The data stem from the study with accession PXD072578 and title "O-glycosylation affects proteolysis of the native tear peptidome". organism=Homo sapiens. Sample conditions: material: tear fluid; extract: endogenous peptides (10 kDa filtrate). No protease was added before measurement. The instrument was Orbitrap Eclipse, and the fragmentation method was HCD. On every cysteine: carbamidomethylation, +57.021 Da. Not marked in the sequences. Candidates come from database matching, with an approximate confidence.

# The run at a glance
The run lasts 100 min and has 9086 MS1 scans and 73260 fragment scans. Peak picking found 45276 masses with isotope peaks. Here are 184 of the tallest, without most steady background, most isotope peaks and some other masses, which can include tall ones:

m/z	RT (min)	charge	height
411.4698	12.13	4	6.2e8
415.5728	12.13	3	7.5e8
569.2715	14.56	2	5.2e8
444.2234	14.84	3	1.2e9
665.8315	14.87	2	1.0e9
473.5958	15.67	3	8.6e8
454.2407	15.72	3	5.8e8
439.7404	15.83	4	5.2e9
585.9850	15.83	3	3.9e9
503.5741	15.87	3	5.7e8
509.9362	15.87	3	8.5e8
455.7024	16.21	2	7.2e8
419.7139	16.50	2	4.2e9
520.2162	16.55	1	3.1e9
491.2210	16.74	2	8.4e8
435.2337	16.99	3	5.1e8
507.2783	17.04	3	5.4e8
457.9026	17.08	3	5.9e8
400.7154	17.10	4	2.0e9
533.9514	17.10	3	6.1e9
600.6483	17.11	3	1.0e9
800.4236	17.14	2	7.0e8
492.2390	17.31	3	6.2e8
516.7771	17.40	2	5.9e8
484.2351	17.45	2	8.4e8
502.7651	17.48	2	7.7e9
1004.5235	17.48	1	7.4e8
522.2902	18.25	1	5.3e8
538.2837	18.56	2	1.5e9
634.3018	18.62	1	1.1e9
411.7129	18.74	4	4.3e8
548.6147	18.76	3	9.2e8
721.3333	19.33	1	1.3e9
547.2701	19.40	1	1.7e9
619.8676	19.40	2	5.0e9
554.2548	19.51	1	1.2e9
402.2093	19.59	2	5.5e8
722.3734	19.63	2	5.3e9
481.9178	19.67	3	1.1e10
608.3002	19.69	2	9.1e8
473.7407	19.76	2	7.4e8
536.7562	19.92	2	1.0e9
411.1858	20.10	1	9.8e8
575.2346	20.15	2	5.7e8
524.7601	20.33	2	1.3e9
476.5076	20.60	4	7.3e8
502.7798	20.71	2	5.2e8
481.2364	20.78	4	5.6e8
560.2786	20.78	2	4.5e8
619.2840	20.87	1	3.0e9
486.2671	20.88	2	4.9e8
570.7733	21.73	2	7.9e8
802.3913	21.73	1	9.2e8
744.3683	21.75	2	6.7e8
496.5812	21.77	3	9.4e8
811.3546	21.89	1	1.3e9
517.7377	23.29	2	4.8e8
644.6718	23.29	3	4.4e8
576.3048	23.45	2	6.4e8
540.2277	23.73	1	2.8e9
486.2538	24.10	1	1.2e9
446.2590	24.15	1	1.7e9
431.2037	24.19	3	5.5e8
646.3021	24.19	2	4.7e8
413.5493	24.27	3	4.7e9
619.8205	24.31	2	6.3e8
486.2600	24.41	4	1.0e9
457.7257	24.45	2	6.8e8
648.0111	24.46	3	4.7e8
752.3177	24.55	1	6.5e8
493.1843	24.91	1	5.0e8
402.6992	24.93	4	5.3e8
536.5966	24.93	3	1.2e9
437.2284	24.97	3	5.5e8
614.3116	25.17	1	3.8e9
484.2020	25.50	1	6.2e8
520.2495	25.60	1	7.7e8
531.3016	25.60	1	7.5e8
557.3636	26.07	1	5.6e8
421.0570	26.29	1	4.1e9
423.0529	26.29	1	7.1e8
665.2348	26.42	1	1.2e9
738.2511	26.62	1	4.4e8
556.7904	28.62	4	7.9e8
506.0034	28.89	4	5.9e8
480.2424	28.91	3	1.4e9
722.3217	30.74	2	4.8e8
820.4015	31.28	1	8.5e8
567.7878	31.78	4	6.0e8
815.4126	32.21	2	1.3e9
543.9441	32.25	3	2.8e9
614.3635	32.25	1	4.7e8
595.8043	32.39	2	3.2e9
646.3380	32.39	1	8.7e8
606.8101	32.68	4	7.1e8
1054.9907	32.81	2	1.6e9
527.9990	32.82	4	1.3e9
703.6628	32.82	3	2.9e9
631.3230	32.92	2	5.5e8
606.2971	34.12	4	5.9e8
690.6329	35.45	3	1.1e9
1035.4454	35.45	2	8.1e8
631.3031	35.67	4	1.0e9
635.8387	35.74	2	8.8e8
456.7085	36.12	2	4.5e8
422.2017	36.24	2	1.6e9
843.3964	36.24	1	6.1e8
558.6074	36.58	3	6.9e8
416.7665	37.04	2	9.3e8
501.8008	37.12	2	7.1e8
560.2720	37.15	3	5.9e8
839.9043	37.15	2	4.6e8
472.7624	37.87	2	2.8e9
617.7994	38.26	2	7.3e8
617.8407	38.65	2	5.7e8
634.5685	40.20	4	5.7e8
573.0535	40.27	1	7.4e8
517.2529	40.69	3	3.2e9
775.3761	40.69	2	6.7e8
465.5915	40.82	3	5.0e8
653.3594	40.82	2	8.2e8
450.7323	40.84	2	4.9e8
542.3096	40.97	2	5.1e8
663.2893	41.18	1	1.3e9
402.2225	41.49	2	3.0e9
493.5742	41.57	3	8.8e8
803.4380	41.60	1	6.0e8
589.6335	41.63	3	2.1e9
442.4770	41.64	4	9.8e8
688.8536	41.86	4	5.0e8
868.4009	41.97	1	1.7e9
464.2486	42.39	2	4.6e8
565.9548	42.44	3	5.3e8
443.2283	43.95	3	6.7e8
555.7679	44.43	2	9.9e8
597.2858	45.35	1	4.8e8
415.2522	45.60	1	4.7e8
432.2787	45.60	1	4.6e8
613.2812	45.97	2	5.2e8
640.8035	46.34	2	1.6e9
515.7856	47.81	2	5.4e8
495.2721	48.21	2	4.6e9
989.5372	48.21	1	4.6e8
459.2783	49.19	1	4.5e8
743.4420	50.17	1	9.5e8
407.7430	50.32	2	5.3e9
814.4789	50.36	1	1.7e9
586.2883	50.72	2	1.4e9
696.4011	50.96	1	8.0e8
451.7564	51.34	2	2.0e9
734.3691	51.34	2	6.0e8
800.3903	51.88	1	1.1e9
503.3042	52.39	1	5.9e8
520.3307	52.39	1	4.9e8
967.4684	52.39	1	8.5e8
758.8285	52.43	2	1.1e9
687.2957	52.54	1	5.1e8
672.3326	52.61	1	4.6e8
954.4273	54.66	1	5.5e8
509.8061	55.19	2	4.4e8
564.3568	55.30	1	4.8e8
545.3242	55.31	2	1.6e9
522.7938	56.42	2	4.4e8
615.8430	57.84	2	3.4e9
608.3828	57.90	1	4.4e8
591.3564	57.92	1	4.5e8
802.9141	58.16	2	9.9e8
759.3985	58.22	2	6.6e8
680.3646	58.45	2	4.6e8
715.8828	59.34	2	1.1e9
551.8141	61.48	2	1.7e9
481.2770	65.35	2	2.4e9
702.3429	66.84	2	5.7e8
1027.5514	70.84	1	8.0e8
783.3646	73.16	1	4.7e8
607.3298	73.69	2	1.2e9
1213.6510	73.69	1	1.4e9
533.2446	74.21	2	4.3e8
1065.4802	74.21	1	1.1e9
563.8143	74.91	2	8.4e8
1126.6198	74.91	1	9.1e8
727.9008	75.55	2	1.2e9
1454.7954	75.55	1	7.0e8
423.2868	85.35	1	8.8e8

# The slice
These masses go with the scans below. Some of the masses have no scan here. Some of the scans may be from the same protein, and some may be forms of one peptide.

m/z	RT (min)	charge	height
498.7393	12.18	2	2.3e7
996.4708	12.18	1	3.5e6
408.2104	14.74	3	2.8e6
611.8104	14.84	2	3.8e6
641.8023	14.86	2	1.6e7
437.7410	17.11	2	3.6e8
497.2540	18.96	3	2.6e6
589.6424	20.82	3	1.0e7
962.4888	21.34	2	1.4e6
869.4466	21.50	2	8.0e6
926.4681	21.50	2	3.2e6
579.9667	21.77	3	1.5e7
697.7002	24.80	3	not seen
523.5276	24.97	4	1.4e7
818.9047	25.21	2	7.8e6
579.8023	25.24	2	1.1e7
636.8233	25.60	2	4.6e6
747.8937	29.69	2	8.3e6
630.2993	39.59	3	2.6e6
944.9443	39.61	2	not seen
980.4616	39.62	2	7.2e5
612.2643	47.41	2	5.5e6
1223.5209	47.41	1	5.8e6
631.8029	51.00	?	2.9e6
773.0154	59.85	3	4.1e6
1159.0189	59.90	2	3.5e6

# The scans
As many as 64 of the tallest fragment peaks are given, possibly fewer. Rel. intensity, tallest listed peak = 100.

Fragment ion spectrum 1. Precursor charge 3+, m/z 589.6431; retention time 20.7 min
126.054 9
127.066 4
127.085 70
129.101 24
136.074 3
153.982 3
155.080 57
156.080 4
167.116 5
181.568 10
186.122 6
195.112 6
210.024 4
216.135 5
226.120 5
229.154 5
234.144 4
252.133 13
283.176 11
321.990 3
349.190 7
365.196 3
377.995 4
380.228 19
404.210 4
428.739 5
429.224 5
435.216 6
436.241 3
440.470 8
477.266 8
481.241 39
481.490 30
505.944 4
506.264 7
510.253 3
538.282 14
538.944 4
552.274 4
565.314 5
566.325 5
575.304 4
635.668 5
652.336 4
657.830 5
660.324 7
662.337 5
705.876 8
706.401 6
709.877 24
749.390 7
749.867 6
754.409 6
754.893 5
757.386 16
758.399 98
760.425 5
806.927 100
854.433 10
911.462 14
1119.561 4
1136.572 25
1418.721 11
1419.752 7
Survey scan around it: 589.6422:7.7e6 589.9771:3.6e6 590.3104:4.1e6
Matches:
1. GPPPPGKPQGPPPQGGSKS 0.99
What each peak is: y2+ = 234.14, y5+ = 435.22, y7+ = 660.32, y8+ = 757.39, y9+ = 854.43, y10+ = 911.46, y12+ = 1136.57, y15+ = 1418.72, y15++ = 709.88, y16++ = 758.40, y17++ = 806.93, b2+ = 155.08, b3+ = 252.13, b4+ = 349.19, b9++ = 428.74, y2-H2O+ = 216.14, y12-NH3+ = 1119.56, y14-H2O++ = 652.34, y16-H2O++ = 749.39, a2+ = 127.09, internal PP-CO = 167.12, internal GK = 186.12, internal PP = 195.11, internal PQ = 226.12, internal PGK = 283.18, internal PPGK = 380.23

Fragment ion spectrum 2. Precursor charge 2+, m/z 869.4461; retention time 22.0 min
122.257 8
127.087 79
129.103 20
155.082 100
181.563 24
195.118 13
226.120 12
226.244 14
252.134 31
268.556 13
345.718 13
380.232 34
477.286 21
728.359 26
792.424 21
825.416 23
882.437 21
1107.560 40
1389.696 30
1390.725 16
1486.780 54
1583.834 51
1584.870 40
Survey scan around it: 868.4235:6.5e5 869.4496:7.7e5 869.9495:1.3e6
Matches:
1. GPPPPGKPQGPPPQGDKS 0.90
What each peak is: y7+ = 728.36, y8+ = 825.42, y9+ = 882.44, y11+ = 1107.56, y14+ = 1389.70, y15+ = 1486.78, y16+ = 1583.83, y16++ = 792.42, b2+ = 155.08, b3+ = 252.13, a2+ = 127.09, internal PQ = 226.12, internal PPGK = 380.23, internal PPPGK = 477.29

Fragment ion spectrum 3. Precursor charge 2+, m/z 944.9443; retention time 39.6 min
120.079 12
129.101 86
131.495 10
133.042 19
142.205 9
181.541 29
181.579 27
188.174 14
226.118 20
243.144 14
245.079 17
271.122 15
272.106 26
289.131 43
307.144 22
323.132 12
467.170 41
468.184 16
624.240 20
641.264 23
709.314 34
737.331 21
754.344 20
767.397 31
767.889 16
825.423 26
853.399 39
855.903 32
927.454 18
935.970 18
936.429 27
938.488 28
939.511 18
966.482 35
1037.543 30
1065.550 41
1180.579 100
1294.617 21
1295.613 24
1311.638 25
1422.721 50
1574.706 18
Matches:
1. [Gln->pyro-Glu]-QEDERIVLVDNKCKC 0.99
What each peak is: y2+ = 307.14, y3+ = 467.17, y5+ = 709.31, y12++ = 767.40, b5+ = 641.26, b6+ = 754.34, b7+ = 853.40, b8+ = 966.48, b9+ = 1065.55, b10+ = 1180.58, b11+ = 1294.62, b12+ = 1422.72, y2-H2O+ = 289.13, a8+ = 938.49, precursor-NH3++ = 936.43, internal NK = 243.14, imm C(cam) = 133.04, b11+ 13C = 1295.61

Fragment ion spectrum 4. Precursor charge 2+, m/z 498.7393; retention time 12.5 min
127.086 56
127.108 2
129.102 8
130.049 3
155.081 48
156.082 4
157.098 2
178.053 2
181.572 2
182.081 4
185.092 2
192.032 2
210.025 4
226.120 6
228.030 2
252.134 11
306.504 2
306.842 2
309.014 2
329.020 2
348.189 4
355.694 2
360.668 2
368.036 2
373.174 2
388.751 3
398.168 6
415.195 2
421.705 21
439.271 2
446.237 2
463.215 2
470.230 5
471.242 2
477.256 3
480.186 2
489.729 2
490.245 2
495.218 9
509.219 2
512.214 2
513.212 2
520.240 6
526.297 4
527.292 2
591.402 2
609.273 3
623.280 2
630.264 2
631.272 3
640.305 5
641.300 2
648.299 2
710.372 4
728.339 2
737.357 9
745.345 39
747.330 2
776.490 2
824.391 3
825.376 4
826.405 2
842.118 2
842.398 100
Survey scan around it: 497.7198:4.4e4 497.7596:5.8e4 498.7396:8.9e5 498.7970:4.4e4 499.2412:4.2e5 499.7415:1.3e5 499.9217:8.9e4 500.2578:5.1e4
Matches:
1. GPPPQGDNKS 0.99
What each peak is: y3+ = 348.19, y4+ = 463.22, y5+ = 520.24, y6+ = 648.30, y7+ = 745.35, y7++ = 373.17, y8+ = 842.40, y8++ = 421.71, y9++ = 470.23, b2+ = 155.08, b3+ = 252.13, y8-H2O+ = 824.39, y8-NH3+ = 825.38, b7-H2O+ = 631.27, a2+ = 127.09, precursor-H2O++ = 489.73, internal PQ = 226.12, internal PQGD = 398.17, internal GDNK = 415.20, internal PPQGD = 495.22, internal PQGDNK = 640.31

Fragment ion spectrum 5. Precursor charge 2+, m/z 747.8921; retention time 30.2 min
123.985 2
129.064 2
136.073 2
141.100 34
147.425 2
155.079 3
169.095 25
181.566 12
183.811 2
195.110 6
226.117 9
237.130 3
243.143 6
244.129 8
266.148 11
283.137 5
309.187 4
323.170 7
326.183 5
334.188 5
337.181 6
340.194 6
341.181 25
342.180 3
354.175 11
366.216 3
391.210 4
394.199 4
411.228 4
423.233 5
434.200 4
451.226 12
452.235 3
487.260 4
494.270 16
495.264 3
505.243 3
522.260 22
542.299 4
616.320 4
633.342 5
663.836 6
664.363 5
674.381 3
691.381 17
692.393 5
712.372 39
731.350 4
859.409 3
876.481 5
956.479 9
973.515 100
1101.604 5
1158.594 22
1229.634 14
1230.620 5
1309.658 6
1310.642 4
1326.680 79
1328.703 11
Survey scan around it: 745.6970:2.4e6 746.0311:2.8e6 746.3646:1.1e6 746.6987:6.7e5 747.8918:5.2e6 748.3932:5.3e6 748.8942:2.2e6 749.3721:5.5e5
Matches:
1. APPAGQPQGPPRPPQ 0.99
What each peak is: y2+ = 244.13, y3+ = 341.18, y6+ = 691.38, y8+ = 876.48, y9+ = 973.52, y9++ = 487.26, y11+ = 1158.59, y12+ = 1229.63, y13+ = 1326.68, y13++ = 663.84, y14++ = 712.37, b2+ = 169.10, b3+ = 266.15, b4+ = 337.18, b5+ = 394.20, b6+ = 522.26, y1-H2O+ = 129.06, y2-H2O+ = 226.12, y3-H2O+ = 323.17, y9-NH3+ = 956.48, y13-NH3+ = 1309.66, b6-NH3+ = 505.24, a2+ = 141.10, a4+ = 309.19, a6+ = 494.27, internal GP = 155.08, internal PP = 195.11, internal GQP = 283.14, internal QPQ = 354.18, internal PPAGQ = 451.23, internal PQGPPR = 633.34

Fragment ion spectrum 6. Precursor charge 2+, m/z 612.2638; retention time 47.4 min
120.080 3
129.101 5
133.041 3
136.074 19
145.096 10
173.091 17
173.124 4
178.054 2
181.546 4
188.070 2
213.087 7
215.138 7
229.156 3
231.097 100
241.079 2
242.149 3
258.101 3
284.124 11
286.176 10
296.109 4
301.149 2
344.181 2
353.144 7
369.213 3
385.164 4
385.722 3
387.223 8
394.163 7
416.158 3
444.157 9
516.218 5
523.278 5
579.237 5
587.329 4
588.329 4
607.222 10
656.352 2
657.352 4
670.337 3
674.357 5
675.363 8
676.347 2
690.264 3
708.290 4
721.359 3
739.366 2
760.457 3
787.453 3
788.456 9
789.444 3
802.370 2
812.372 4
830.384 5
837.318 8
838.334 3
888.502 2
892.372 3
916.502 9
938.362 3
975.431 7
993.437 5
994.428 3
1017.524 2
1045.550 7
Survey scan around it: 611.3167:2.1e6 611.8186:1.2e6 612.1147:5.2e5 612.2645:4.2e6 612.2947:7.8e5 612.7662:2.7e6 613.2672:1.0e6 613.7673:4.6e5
Matches:
1. TALTPDACYPD 0.99
What each peak is: y2+ = 231.10, y3+ = 394.16, y7+ = 837.32, y8+ = 938.36, b2+ = 173.09, b3+ = 286.18, b4+ = 387.22, b7+ = 670.34, b8+ = 830.38, b9+ = 993.44, y2-H2O+ = 213.09, y5-H2O+ = 607.22, b4-H2O+ = 369.21, b8-H2O+ = 812.37, b9-H2O+ = 975.43, a2+ = 145.10, internal LT = 215.14, internal PDA = 284.12, internal PDAC = 444.16, imm Y = 136.07

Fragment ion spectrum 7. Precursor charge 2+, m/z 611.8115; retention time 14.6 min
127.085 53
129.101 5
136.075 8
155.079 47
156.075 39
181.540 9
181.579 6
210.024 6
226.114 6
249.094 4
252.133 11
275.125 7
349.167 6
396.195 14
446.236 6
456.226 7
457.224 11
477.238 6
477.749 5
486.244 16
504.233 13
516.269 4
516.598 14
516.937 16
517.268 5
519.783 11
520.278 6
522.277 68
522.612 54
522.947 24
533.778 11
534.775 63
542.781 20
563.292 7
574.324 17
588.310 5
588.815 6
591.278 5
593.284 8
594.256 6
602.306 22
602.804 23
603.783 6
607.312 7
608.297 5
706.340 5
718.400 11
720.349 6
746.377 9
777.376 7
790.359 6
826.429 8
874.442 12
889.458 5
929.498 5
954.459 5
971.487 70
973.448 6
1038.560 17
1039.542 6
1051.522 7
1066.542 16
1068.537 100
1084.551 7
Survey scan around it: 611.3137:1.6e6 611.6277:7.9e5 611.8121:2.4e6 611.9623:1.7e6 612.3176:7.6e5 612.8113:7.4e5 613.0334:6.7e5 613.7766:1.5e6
Matches:
1. GPPPQGDKSRSP 0.99
What each peak is: y4+ = 446.24, y5+ = 574.32, y7+ = 746.38, y8+ = 874.44, y9+ = 971.49, y9++ = 486.24, y10+ = 1068.54, y10++ = 534.78, b2+ = 155.08, b3+ = 252.13, b5+ = 477.24, b8+ = 777.38, y9-NH3+ = 954.46, y10-NH3+ = 1051.52, a2+ = 127.09, precursor-H2O++ = 602.80

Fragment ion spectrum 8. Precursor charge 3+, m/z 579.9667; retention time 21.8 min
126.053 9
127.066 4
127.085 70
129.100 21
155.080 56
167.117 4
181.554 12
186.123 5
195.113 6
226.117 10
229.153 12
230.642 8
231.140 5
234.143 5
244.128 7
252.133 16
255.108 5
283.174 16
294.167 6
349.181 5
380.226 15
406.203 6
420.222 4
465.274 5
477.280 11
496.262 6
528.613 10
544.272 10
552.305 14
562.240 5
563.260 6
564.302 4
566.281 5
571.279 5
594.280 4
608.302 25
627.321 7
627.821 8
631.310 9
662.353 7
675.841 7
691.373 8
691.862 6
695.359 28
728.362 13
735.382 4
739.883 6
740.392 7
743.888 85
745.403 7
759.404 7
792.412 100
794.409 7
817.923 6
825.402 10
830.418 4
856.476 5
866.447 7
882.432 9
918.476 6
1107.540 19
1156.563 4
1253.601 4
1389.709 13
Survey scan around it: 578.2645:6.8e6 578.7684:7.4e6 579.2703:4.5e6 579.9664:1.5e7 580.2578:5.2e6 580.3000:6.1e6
Same neutral mass as scan 2, in a different charge state and at about the same time. Recurring here: scan 2's b2+, b3+, y7+, y8+, y9+, y11+ and y16++.
Matches:
1. GPPPPGKPQGPPPQGDKS 0.99
What each peak is: y2+ = 234.14, y6+ = 631.31, y7+ = 728.36, y8+ = 825.40, y9+ = 882.43, y11+ = 1107.54, y15++ = 743.89, y16++ = 792.41, b2+ = 155.08, b3+ = 252.13, b4+ = 349.18, b9+ = 856.48, b15+ = 1389.71, b15++ = 695.36, y15-NH3++ = 735.38, b9-NH3++ = 420.22, a2+ = 127.09, internal PP-CO = 167.12, internal GK = 186.12, internal PP = 195.11, internal PQ = 226.12, internal DK = 244.13, internal PGK = 283.17, internal PPGK = 380.23, internal PPPGK = 477.28

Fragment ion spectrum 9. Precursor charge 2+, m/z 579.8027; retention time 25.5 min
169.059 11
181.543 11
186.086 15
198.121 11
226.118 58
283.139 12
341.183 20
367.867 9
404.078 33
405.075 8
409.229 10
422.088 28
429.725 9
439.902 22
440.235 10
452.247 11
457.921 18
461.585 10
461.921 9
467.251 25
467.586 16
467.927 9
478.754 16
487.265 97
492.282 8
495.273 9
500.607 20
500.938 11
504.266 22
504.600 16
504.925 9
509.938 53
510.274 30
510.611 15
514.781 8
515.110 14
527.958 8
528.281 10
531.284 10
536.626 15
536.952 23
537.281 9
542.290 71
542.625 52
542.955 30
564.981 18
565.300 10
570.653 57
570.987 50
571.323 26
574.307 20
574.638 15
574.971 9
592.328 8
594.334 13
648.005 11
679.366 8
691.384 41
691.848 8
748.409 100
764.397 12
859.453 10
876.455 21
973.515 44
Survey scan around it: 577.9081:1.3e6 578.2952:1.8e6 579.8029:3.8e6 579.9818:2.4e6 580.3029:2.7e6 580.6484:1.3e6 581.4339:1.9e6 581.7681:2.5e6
Compared with scan 5, the neutral mass is about 336.18 Da lighter. Recurring here: scan 5's y3+, y6+, y9+ and y9++. Moved by the same mass: that scan's b6+ to 186.09 (b2+ here).
Matches:
1. GQPQGPPRPPQ 0.99
What each peak is: y3+ = 341.18, y5+ = 594.33, y6+ = 691.38, y7+ = 748.41, y8+ = 876.46, y9+ = 973.52, y9++ = 487.27, b2+ = 186.09, b3+ = 283.14, y2-H2O+ = 226.12, y8-NH3+ = 859.45, y9-NH3++ = 478.75, b2-NH3+ = 169.06

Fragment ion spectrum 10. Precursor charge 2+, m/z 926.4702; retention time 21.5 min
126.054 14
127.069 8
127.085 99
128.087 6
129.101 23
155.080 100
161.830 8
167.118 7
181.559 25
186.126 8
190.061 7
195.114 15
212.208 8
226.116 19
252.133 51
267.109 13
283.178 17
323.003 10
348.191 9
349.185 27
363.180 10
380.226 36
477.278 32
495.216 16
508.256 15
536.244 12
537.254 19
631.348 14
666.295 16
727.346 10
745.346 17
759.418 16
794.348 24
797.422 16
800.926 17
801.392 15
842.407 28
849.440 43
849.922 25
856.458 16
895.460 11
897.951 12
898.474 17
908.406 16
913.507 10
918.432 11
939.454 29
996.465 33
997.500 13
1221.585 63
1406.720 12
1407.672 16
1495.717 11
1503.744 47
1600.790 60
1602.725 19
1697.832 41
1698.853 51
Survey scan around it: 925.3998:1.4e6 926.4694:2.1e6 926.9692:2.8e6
Relative to scan 4, this peptide measures about 855.46 Da heavier. The peaks in common include scan 4's b2+, b3+, y3+, y7+ and y8+. Moved by the same mass, divided by the ion's charge: that scan's y6+ to 1503.74 (y15+ here), y8++ to 849.44 (y17++ here), y9++ to 897.95 (y18++ here).
Matches:
1. GPPPPGKPQGPPPQGDNKS 0.99
What each peak is: y3+ = 348.19, y7+ = 745.35, y8+ = 842.41, y9+ = 939.45, y10+ = 996.47, y12+ = 1221.59, y14+ = 1406.72, y15+ = 1503.74, y16+ = 1600.79, y17+ = 1697.83, y17++ = 849.44, y18++ = 897.95, b2+ = 155.08, b3+ = 252.13, b4+ = 349.19, b7+ = 631.35, b9+ = 856.46, y7-H2O+ = 727.35, b10-H2O+ = 895.46, b17-NH3++ = 801.39, a2+ = 127.09, internal PP-CO = 167.12, internal PP = 195.11, internal PQ = 226.12, internal PPGK = 380.23, internal PPPGK = 477.28, internal PPQGD = 495.22, a2+ 13C = 128.09

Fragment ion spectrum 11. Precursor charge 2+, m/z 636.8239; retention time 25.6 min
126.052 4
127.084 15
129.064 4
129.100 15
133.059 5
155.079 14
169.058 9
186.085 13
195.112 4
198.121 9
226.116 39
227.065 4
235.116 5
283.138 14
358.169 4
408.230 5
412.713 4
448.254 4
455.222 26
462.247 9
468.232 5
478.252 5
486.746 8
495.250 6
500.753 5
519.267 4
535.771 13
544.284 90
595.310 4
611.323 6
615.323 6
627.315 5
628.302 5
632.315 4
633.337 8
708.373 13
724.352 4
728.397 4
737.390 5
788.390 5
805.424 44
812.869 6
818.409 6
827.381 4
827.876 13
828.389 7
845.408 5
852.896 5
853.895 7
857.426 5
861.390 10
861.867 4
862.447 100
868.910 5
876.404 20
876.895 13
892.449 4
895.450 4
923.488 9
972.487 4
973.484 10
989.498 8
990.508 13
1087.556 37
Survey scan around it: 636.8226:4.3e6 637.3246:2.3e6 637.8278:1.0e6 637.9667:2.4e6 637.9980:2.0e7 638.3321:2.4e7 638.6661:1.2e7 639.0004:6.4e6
Compared with scan 9, the neutral mass is about 114.04 Da heavier. The peaks in common include scan 9's b2+ and b3+. Shifted by that mass: that scan's y3+ to 455.22 (y5+ here), y5+ to 708.37 (y7+ here), y6+ to 805.42 (y8+ here), y7+ to 862.45 (y9+ here), y8+ to 990.51 (y10+ here).
Matches:
1. GQPQGPPRPPQGG 0.99
What each peak is: y2+ = 133.06, y4+ = 358.17, y5+ = 455.22, y6+ = 611.32, y7+ = 708.37, y8+ = 805.42, y9+ = 862.45, y10+ = 990.51, y11+ = 1087.56, y11++ = 544.28, b2+ = 186.09, b3+ = 283.14, y10-NH3+ = 973.48, y11-NH3++ = 535.77, b2-NH3+ = 169.06, precursor-NH3++ = 628.30, internal GP-CO = 127.08, internal GP = 155.08, internal PP = 195.11, internal QP-CO = 198.12, internal QP = 226.12, internal GPPR = 408.23, internal PQGPPR = 633.34

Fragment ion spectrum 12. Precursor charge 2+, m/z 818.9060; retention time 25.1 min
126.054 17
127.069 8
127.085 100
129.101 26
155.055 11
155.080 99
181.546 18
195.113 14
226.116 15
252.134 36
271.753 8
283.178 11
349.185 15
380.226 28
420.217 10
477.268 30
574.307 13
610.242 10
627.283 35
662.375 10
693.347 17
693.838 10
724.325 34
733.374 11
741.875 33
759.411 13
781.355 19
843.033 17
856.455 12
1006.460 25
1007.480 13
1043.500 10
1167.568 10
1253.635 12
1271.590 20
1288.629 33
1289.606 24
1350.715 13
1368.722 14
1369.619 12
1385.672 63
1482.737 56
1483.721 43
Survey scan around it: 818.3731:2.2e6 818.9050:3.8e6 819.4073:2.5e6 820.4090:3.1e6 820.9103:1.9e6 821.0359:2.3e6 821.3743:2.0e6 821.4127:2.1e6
Against scan 10, this peptide measures about 215.13 Da lighter. The peaks in common include that scan's b2+, b3+, b4+ and b9+. Moved by the same mass: that scan's y8+ to 627.28 (y6+ here), y9+ to 724.33 (y7+ here), y10+ to 781.36 (y8+ here), y12+ to 1006.46 (y10+ here), y15+ to 1288.63 (y13+ here).
Matches:
1. GPPPPGKPQGPPPQGDN 0.90
What each peak is: y6+ = 627.28, y7+ = 724.33, y8+ = 781.36, y10+ = 1006.46, y13+ = 1288.63, y14+ = 1385.67, y14++ = 693.35, y15+ = 1482.74, y15++ = 741.88, b2+ = 155.08, b3+ = 252.13, b4+ = 349.19, b9+ = 856.46, y6-NH3+ = 610.24, y13-NH3+ = 1271.59, b9-NH3++ = 420.22, a2+ = 127.09, internal PP = 195.11, internal PGK = 283.18, internal PPGK = 380.23

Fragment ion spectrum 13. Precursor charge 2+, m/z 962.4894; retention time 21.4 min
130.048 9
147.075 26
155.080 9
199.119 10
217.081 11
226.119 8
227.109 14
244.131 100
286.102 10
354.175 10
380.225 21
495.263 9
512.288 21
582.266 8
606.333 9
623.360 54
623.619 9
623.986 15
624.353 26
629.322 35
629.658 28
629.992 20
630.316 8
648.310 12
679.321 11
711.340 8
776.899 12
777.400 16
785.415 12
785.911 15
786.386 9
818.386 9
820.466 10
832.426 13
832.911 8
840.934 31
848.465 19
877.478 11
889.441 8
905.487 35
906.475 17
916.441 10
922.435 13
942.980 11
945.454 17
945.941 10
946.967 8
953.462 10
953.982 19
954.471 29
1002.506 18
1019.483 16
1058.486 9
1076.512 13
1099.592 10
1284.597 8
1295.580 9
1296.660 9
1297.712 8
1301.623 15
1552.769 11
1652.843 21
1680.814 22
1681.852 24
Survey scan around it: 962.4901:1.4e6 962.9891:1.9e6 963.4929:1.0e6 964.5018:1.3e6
Matches:
1. RSPPGKPQGPPPQGGNQPQ 0.99
What each peak is: y1+ = 147.08, y2+ = 244.13, y9+ = 922.44, y10+ = 1019.48, y11+ = 1076.51, y13+ = 1301.62, y17+ = 1680.81, b5+ = 495.26, b6+ = 623.36, b8+ = 848.47, b9+ = 905.49, b11+ = 1099.59, b16+ = 1552.77, b16++ = 776.90, b17++ = 840.93, b18++ = 889.44, y1-NH3+ = 130.05, y2-H2O+ = 226.12, y3-H2O+ = 354.18, y13-NH3+ = 1284.60, b2-NH3+ = 227.11, b6-NH3+ = 606.33, b17-NH3++ = 832.43, precursor-H2O++ = 953.46, precursor-NH3++ = 953.98, internal PG = 155.08, internal PPGK = 380.23, b16++ 13C = 777.40

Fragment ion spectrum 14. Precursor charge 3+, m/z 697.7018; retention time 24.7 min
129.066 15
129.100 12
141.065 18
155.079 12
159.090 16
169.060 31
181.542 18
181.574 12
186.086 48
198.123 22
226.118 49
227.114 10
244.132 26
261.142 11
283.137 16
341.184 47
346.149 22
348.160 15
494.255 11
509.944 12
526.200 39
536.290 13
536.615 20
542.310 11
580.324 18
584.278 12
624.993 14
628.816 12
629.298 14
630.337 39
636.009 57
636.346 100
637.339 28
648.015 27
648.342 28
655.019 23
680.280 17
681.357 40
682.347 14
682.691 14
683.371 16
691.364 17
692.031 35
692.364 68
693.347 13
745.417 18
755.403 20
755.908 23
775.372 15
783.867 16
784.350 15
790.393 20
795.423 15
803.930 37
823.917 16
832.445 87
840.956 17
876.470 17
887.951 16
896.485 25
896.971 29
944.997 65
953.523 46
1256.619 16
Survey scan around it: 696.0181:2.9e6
Compared with scan 11, this peptide measures about 818.45 Da heavier. The peaks in common include that scan's b2+ and b3+. Moved by the same mass, divided by the ion's charge: scan 11's y11++ to 953.52 (y18++ here).
Matches:
1. GQPQGPPRPPQGGRPSRPPQ 0.90
What each peak is: y2+ = 244.13, y3+ = 341.18, y6+ = 681.36, y12++ = 637.34, y16++ = 840.96, y18++ = 953.52, y18+++ = 636.01, b2+ = 186.09, b3+ = 283.14, y1-H2O+ = 129.07, y2-H2O+ = 226.12, y8-H2O+ = 876.47, y12-NH3++ = 628.82, y14-NH3++ = 755.40, y15-NH3++ = 803.93, y16-NH3++ = 832.45, y17-NH3++ = 896.49, y18-NH3++ = 945.00, b2-NH3+ = 169.06, precursor-NH3+++ = 692.03, y18+++ 13C = 636.35, precursor-NH3+++ 13C = 692.36, y14-NH3++ 13C = 755.91

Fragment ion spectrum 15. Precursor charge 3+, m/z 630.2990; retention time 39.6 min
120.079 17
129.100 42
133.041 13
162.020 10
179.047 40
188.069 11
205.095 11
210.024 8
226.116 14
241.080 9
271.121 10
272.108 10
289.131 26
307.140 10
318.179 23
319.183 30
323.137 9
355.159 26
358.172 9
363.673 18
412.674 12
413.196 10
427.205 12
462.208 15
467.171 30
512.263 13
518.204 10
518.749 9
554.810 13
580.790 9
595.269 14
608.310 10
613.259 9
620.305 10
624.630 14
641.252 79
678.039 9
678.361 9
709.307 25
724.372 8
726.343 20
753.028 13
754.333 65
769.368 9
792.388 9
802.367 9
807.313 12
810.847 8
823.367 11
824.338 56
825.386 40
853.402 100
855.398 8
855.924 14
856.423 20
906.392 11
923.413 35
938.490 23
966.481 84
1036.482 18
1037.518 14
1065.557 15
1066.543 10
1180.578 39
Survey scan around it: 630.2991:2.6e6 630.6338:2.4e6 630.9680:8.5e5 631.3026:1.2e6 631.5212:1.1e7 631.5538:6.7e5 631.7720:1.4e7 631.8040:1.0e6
The same neutral mass as scan 3, at another charge and at about the same time. Recurring here: that scan's b6+, b7+, b8+, b9+, b10+, y2+, y3+ and y5+.
Matches:
1. [Gln->pyro-Glu]-QEDERIVLVDNKCKC 0.99
What each peak is: y1+ = 179.05, y2+ = 307.14, y3+ = 467.17, y4+ = 595.27, y5+ = 709.31, y5++ = 355.16, y6+ = 824.34, y6++ = 412.67, y7+ = 923.41, y7++ = 462.21, y8+ = 1036.48, y8++ = 518.75, b2+ = 241.08, b5+ = 641.25, b6+ = 754.33, b7+ = 853.40, b7++ = 427.21, b8+ = 966.48, b9+ = 1065.56, b10+ = 1180.58, b14++ = 855.92, y2-H2O+ = 289.13, y6-NH3+ = 807.31, y7-NH3+ = 906.39, a5+ = 613.26, a6+ = 726.34, a8+ = 938.49, precursor-NH3+++ = 624.63, internal DNK = 358.17, internal DNKC = 518.20, imm C(cam) = 133.04, b14++ 13C = 856.42

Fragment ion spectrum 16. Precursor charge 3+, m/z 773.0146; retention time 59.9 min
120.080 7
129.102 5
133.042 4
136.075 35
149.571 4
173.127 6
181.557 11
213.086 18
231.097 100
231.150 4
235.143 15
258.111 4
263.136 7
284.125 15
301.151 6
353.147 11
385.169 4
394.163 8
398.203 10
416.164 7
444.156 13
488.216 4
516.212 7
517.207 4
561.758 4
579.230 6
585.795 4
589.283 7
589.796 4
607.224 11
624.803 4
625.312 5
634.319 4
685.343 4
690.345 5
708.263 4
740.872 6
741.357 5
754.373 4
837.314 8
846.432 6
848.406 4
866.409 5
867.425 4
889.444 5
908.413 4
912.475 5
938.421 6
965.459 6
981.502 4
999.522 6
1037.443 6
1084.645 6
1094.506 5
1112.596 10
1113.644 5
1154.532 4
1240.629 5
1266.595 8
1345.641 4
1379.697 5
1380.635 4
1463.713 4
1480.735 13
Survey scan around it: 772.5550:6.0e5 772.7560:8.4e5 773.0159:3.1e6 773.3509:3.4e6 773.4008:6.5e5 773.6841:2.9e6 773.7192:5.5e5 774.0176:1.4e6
Relative to scan 6, this peptide measures about 1093.51 Da heavier. Shared peaks include scan 6's y2+, y3+ and y7+. Moved by the same mass: that scan's b2+ to 1266.60 (b12+ here), b3+ to 1379.70 (b13+ here), b4+ to 1480.74 (b14+ here).
Matches:
1. VYGGETKMVETALTPDACYPD 0.90
What each peak is: y2+ = 231.10, y3+ = 394.16, y7+ = 837.31, b2+ = 263.14, b8+ = 866.41, b9+ = 965.46, b10+ = 1094.51, b12+ = 1266.60, b13+ = 1379.70, b13++ = 690.35, b14+ = 1480.74, b14++ = 740.87, y2-H2O+ = 213.09, y5-H2O+ = 607.22, b5-H2O+ = 488.22, b8-H2O+ = 848.41, b11-H2O++ = 589.28, b12-H2O++ = 624.80, b14-NH3+ = 1463.71, a2+ = 235.14, internal PDA = 284.13, internal TPDA = 385.17, internal PDAC = 444.16, imm C(cam) = 133.04, imm Y = 136.08

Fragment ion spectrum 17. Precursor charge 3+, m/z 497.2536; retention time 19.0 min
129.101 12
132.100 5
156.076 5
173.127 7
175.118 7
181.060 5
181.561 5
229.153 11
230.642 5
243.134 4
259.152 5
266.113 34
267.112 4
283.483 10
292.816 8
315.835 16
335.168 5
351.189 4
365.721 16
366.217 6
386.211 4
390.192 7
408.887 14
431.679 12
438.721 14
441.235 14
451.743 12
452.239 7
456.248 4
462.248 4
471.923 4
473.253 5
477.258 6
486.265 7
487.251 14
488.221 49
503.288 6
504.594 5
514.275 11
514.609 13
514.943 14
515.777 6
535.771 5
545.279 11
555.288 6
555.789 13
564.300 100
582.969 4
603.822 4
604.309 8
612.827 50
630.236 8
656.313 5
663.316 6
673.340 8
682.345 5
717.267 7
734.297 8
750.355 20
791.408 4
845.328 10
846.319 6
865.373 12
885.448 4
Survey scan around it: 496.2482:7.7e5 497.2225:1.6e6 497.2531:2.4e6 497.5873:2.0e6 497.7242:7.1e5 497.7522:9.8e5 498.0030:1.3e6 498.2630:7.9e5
Matches:
1. [Gln->pyro-Glu]-QGPPPQGDKSRSPR 0.99
What each peak is: y1+ = 175.12, y6++ = 365.72, y8++ = 451.74, y9++ = 515.78, y10++ = 564.30, y11++ = 612.83, y11+++ = 408.89, y12+++ = 441.24, b3+ = 266.11, b10++ = 488.22, y8-NH3+ = 885.45, y10-H2O++ = 555.29, y10-NH3++ = 555.79, y11-H2O++ = 603.82, y11-NH3++ = 604.31

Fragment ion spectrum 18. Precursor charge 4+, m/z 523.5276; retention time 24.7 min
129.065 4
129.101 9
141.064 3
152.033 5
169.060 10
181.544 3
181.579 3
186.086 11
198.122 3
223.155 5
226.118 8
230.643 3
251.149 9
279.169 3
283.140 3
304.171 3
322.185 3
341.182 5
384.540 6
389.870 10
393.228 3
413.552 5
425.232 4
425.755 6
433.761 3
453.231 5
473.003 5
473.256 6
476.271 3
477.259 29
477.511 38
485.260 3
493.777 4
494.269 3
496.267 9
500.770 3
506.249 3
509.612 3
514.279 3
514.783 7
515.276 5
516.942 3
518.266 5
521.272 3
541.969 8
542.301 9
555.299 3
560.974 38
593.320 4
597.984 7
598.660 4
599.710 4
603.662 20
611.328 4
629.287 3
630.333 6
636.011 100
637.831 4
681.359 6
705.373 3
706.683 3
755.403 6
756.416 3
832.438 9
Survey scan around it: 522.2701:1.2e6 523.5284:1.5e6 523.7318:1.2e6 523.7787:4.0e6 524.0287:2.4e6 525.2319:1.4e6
The same neutral mass as scan 14, at another charge and at about the same time. Shared peaks include scan 14's b2+, b3+, y3+, y6+ and y18+++.
Matches:
1. GQPQGPPRPPQGGRPSRPPQ 0.90
What each peak is: y3+ = 341.18, y6+ = 681.36, y12+++ = 425.23, y13+++ = 477.26, y14+++ = 509.61, y15+++ = 541.97, y16+++ = 560.97, y17+++ = 603.66, y18+++ = 636.01, b2+ = 186.09, b3+ = 283.14, y1-H2O+ = 129.07, y2-H2O+ = 226.12, y14-NH3++ = 755.40, y16-NH3++ = 832.44, b2-NH3+ = 169.06, y15+++ 13C = 542.30

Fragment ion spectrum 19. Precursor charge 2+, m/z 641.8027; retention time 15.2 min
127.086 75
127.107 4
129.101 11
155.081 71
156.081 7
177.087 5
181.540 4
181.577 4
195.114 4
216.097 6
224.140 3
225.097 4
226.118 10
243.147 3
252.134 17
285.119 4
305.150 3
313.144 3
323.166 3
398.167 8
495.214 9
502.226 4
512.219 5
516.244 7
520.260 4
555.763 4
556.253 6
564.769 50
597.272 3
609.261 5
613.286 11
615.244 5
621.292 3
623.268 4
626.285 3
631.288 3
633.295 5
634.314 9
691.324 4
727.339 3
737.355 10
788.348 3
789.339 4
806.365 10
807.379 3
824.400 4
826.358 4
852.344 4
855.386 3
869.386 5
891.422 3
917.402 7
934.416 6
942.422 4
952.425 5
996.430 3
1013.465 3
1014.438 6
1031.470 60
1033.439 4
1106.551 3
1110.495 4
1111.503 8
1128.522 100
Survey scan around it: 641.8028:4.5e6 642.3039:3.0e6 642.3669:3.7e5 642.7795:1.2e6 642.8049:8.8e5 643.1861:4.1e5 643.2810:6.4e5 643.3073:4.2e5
Relative to scan 4, the neutral mass is about 286.13 Da heavier. The peaks in common include scan 4's b2+ and b3+. Shifted by that mass, divided by the ion's charge: that scan's y3+ to 634.31 (y6+ here), y5+ to 806.37 (y8+ here), y6+ to 934.42 (y9+ here), y7+ to 1031.47 (y10+ here), y7++ to 516.24 (y10++ here).
Matches:
1. GPPPQGDNKSQSA 0.99
What each peak is: y2+ = 177.09, y3+ = 305.15, y6+ = 634.31, y8+ = 806.37, y9+ = 934.42, y10+ = 1031.47, y10++ = 516.24, y11+ = 1128.52, y11++ = 564.77, y12++ = 613.29, b2+ = 155.08, b3+ = 252.13, b9+ = 891.42, b12++ = 597.27, y8-H2O+ = 788.35, y8-NH3+ = 789.34, y9-NH3+ = 917.40, y10-H2O+ = 1013.47, y10-NH3+ = 1014.44, y11-NH3+ = 1111.50, y11-H2O++ = 555.76, y11-NH3++ = 556.25, b7-H2O+ = 631.29, a2+ = 127.09, a3+ = 224.14, precursor-NH3++ = 633.30, internal PP = 195.11, internal SQ = 216.10, internal PQ = 226.12, internal PQGD = 398.17, internal PPQGD = 495.21, internal PPQGDN = 609.26

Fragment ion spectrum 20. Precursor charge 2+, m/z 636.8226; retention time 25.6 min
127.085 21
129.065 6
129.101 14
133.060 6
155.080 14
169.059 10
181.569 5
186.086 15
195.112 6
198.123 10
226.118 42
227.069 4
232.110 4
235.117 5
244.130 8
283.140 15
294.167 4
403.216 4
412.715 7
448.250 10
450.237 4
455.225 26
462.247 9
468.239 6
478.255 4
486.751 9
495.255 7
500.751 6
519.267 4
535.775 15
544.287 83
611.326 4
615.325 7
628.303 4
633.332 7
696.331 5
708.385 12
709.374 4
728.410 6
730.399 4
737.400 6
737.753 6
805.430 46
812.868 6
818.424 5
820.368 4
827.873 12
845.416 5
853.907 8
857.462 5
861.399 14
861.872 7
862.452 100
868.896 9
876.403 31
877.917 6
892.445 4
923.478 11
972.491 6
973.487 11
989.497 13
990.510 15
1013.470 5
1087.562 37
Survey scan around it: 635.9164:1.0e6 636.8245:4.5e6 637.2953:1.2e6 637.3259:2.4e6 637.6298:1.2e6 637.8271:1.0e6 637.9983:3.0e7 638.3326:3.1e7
The same precursor as scan 11 and at about the same time. Shared peaks include scan 11's y5+, y6+, y7+, y8+, y9+, y10+, y11+ and y11++.
Matches:
1. GQPQGPPRPPQGG 0.99
What each peak is: y2+ = 133.06, y5+ = 455.23, y6+ = 611.33, y7+ = 708.39, y8+ = 805.43, y8++ = 403.22, y9+ = 862.45, y10+ = 990.51, y11+ = 1087.56, y11++ = 544.29, b2+ = 186.09, b3+ = 283.14, b8+ = 818.42, y9-NH3+ = 845.42, y10-NH3+ = 973.49, y11-NH3++ = 535.78, b2-NH3+ = 169.06, internal GP-CO = 127.09, internal GP = 155.08, internal PP = 195.11, internal QP-CO = 198.12, internal QP = 226.12

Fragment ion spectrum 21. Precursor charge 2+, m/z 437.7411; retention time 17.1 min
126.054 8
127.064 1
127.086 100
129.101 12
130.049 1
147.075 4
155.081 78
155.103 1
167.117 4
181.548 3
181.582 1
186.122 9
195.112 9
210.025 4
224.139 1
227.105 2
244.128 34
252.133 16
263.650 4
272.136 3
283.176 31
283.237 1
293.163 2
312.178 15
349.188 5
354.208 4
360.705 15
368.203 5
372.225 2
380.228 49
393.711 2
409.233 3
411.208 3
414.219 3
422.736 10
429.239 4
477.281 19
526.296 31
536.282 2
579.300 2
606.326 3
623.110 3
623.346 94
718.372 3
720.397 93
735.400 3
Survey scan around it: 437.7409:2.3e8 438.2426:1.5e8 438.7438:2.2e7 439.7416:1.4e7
Against scan 12, this peptide measures about 762.33 Da lighter. The peaks in common include scan 12's b2+, b3+ and b4+. Moved by the same mass, divided by the ion's charge: that scan's y10+ to 244.13 (y2+ here), y13+ to 526.30 (y5+ here), y14+ to 623.35 (y6+ here), y14++ to 312.18 (y6++ here), y15+ to 720.40 (y7+ here).
Matches:
1. GPPPPGKPQ 0.99
What each peak is: y1+ = 147.08, y2+ = 244.13, y3+ = 372.23, y4+ = 429.24, y5+ = 526.30, y5++ = 263.65, y6+ = 623.35, y6++ = 312.18, y7+ = 720.40, y7++ = 360.71, y8++ = 409.23, b2+ = 155.08, b3+ = 252.13, b4+ = 349.19, y1-NH3+ = 130.05, y2-NH3+ = 227.11, y6-NH3+ = 606.33, a2+ = 127.09, a3+ = 224.14, internal PP-CO = 167.12, internal GK = 186.12, internal PP = 195.11, internal PGK = 283.18, internal PPGK = 380.23, internal PPPGK = 477.28

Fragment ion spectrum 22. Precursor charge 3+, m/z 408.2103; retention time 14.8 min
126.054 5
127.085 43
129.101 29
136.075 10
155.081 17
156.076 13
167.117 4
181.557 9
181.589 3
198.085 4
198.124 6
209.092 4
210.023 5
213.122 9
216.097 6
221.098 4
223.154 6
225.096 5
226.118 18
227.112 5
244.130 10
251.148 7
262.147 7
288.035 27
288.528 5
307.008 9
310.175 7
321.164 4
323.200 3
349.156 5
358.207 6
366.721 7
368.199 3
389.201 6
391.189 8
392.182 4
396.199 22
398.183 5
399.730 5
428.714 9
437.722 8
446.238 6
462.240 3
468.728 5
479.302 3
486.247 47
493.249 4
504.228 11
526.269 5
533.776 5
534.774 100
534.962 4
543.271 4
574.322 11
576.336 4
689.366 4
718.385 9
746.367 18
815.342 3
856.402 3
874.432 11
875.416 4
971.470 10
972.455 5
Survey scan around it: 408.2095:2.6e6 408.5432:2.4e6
The same neutral mass as scan 7, at another charge and at about the same time. The peaks in common include scan 7's b2+, y4+, y5+, y7+, y8+, y9++ and y10++.
Matches:
1. GPPPQGDKSRSP 0.99
What each peak is: y4+ = 446.24, y5+ = 574.32, y6+ = 689.37, y7+ = 746.37, y8+ = 874.43, y8++ = 437.72, y9++ = 486.25, y10++ = 534.77, b2+ = 155.08, b8++ = 389.20, y8-H2O++ = 428.71, y10-NH3++ = 526.27, a2+ = 127.09, internal PQ-CO = 198.12, internal PQ = 226.12, internal DK = 244.13

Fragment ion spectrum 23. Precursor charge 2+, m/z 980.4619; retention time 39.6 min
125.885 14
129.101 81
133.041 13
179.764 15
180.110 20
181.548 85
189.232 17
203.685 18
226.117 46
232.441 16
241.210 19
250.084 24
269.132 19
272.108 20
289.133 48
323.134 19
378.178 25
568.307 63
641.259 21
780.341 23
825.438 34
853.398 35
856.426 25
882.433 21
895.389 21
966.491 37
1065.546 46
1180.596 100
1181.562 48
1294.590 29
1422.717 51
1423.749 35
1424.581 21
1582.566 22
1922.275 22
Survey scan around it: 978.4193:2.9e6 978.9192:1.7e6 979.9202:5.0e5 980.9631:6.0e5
Against scan 15, the neutral mass is about 71.03 Da heavier. Recurring here: that scan's b5+, b7+, b8+, b9+ and b10+. Moved by the same mass: scan 15's y1+ to 250.08 (y2+ here), y2+ to 378.18 (y3+ here), y5+ to 780.34 (y6+ here), y6+ to 895.39 (y7+ here).
Matches:
1. [Gln->pyro-Glu]-QEDERIVLVDNKCKCA 0.99
What each peak is: y2+ = 250.08, y3+ = 378.18, y6+ = 780.34, y7+ = 895.39, b5+ = 641.26, b7+ = 853.40, b8+ = 966.49, b9+ = 1065.55, b10+ = 1180.60, b12+ = 1422.72, imm C(cam) = 133.04

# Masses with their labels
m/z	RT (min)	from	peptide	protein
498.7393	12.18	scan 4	GPPPQGDNKS	PRB2
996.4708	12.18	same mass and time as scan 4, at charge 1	GPPPQGDNKS	PRB2
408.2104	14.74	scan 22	GPPPQGDKSRSP	PRB2 (or a close relative)
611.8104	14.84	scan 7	GPPPQGDKSRSP	PRB2 (or a close relative)
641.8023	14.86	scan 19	GPPPQGDNKSQSA	PRB2
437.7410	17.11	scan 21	GPPPPGKPQ	PRB2 (or a close relative)
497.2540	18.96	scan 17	[Gln->pyro-Glu]-QGPPPQGDKSRSPR	PRB2 (or a close relative)
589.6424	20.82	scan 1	GPPPPGKPQGPPPQGGSKS	PRB2
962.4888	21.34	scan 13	RSPPGKPQGPPPQGGNQPQ	PRB2 (or a close relative)
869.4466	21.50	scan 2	GPPPPGKPQGPPPQGDKS	PRB2 (or a close relative)
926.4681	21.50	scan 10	GPPPPGKPQGPPPQGDNKS	PRB2
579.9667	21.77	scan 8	GPPPPGKPQGPPPQGDKS	PRB2 (or a close relative)
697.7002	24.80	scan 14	GQPQGPPRPPQGGRPSRPPQ	PRB2 (or a close relative)
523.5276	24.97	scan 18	GQPQGPPRPPQGGRPSRPPQ	PRB2 (or a close relative)
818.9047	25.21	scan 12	GPPPPGKPQGPPPQGDN	PRB2
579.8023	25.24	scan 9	GQPQGPPRPPQ	PRB2 (or a close relative)
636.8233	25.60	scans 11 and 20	GQPQGPPRPPQGG	PRB2 (or a close relative)
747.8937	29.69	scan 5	APPAGQPQGPPRPPQ	PRB2 (or a close relative)
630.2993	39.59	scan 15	[Gln->pyro-Glu]-QEDERIVLVDNKCKC	JCHAIN
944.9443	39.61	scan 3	[Gln->pyro-Glu]-QEDERIVLVDNKCKC	JCHAIN
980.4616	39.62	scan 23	[Gln->pyro-Glu]-QEDERIVLVDNKCKCA	JCHAIN
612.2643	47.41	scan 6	TALTPDACYPD	JCHAIN
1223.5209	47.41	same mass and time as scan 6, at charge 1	TALTPDACYPD	JCHAIN
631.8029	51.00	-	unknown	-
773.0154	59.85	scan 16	VYGGETKMVETALTPDACYPD	JCHAIN
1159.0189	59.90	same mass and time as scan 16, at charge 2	VYGGETKMVETALTPDACYPD	JCHAIN

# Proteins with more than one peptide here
- Scans 1, 2, 4, 5, 7, 8, 9, 10, 11, 12, 13, 14, 17, 18, 19, 20, 21 and 22: 14 peptides of Basic salivary proline-rich protein 2 (PRB2, P02812). These scans cover residues 91-130, 152-170, 223-235, 276-294 and 393-416 of its 416 residues. 9 of the peptides could also come from a close relative.
- Scans 3, 6, 15, 16 and 23: 4 peptides of Immunoglobulin J chain (JCHAIN, P01591). These scans cover residues 23-38 and 139-159 of its 159 residues.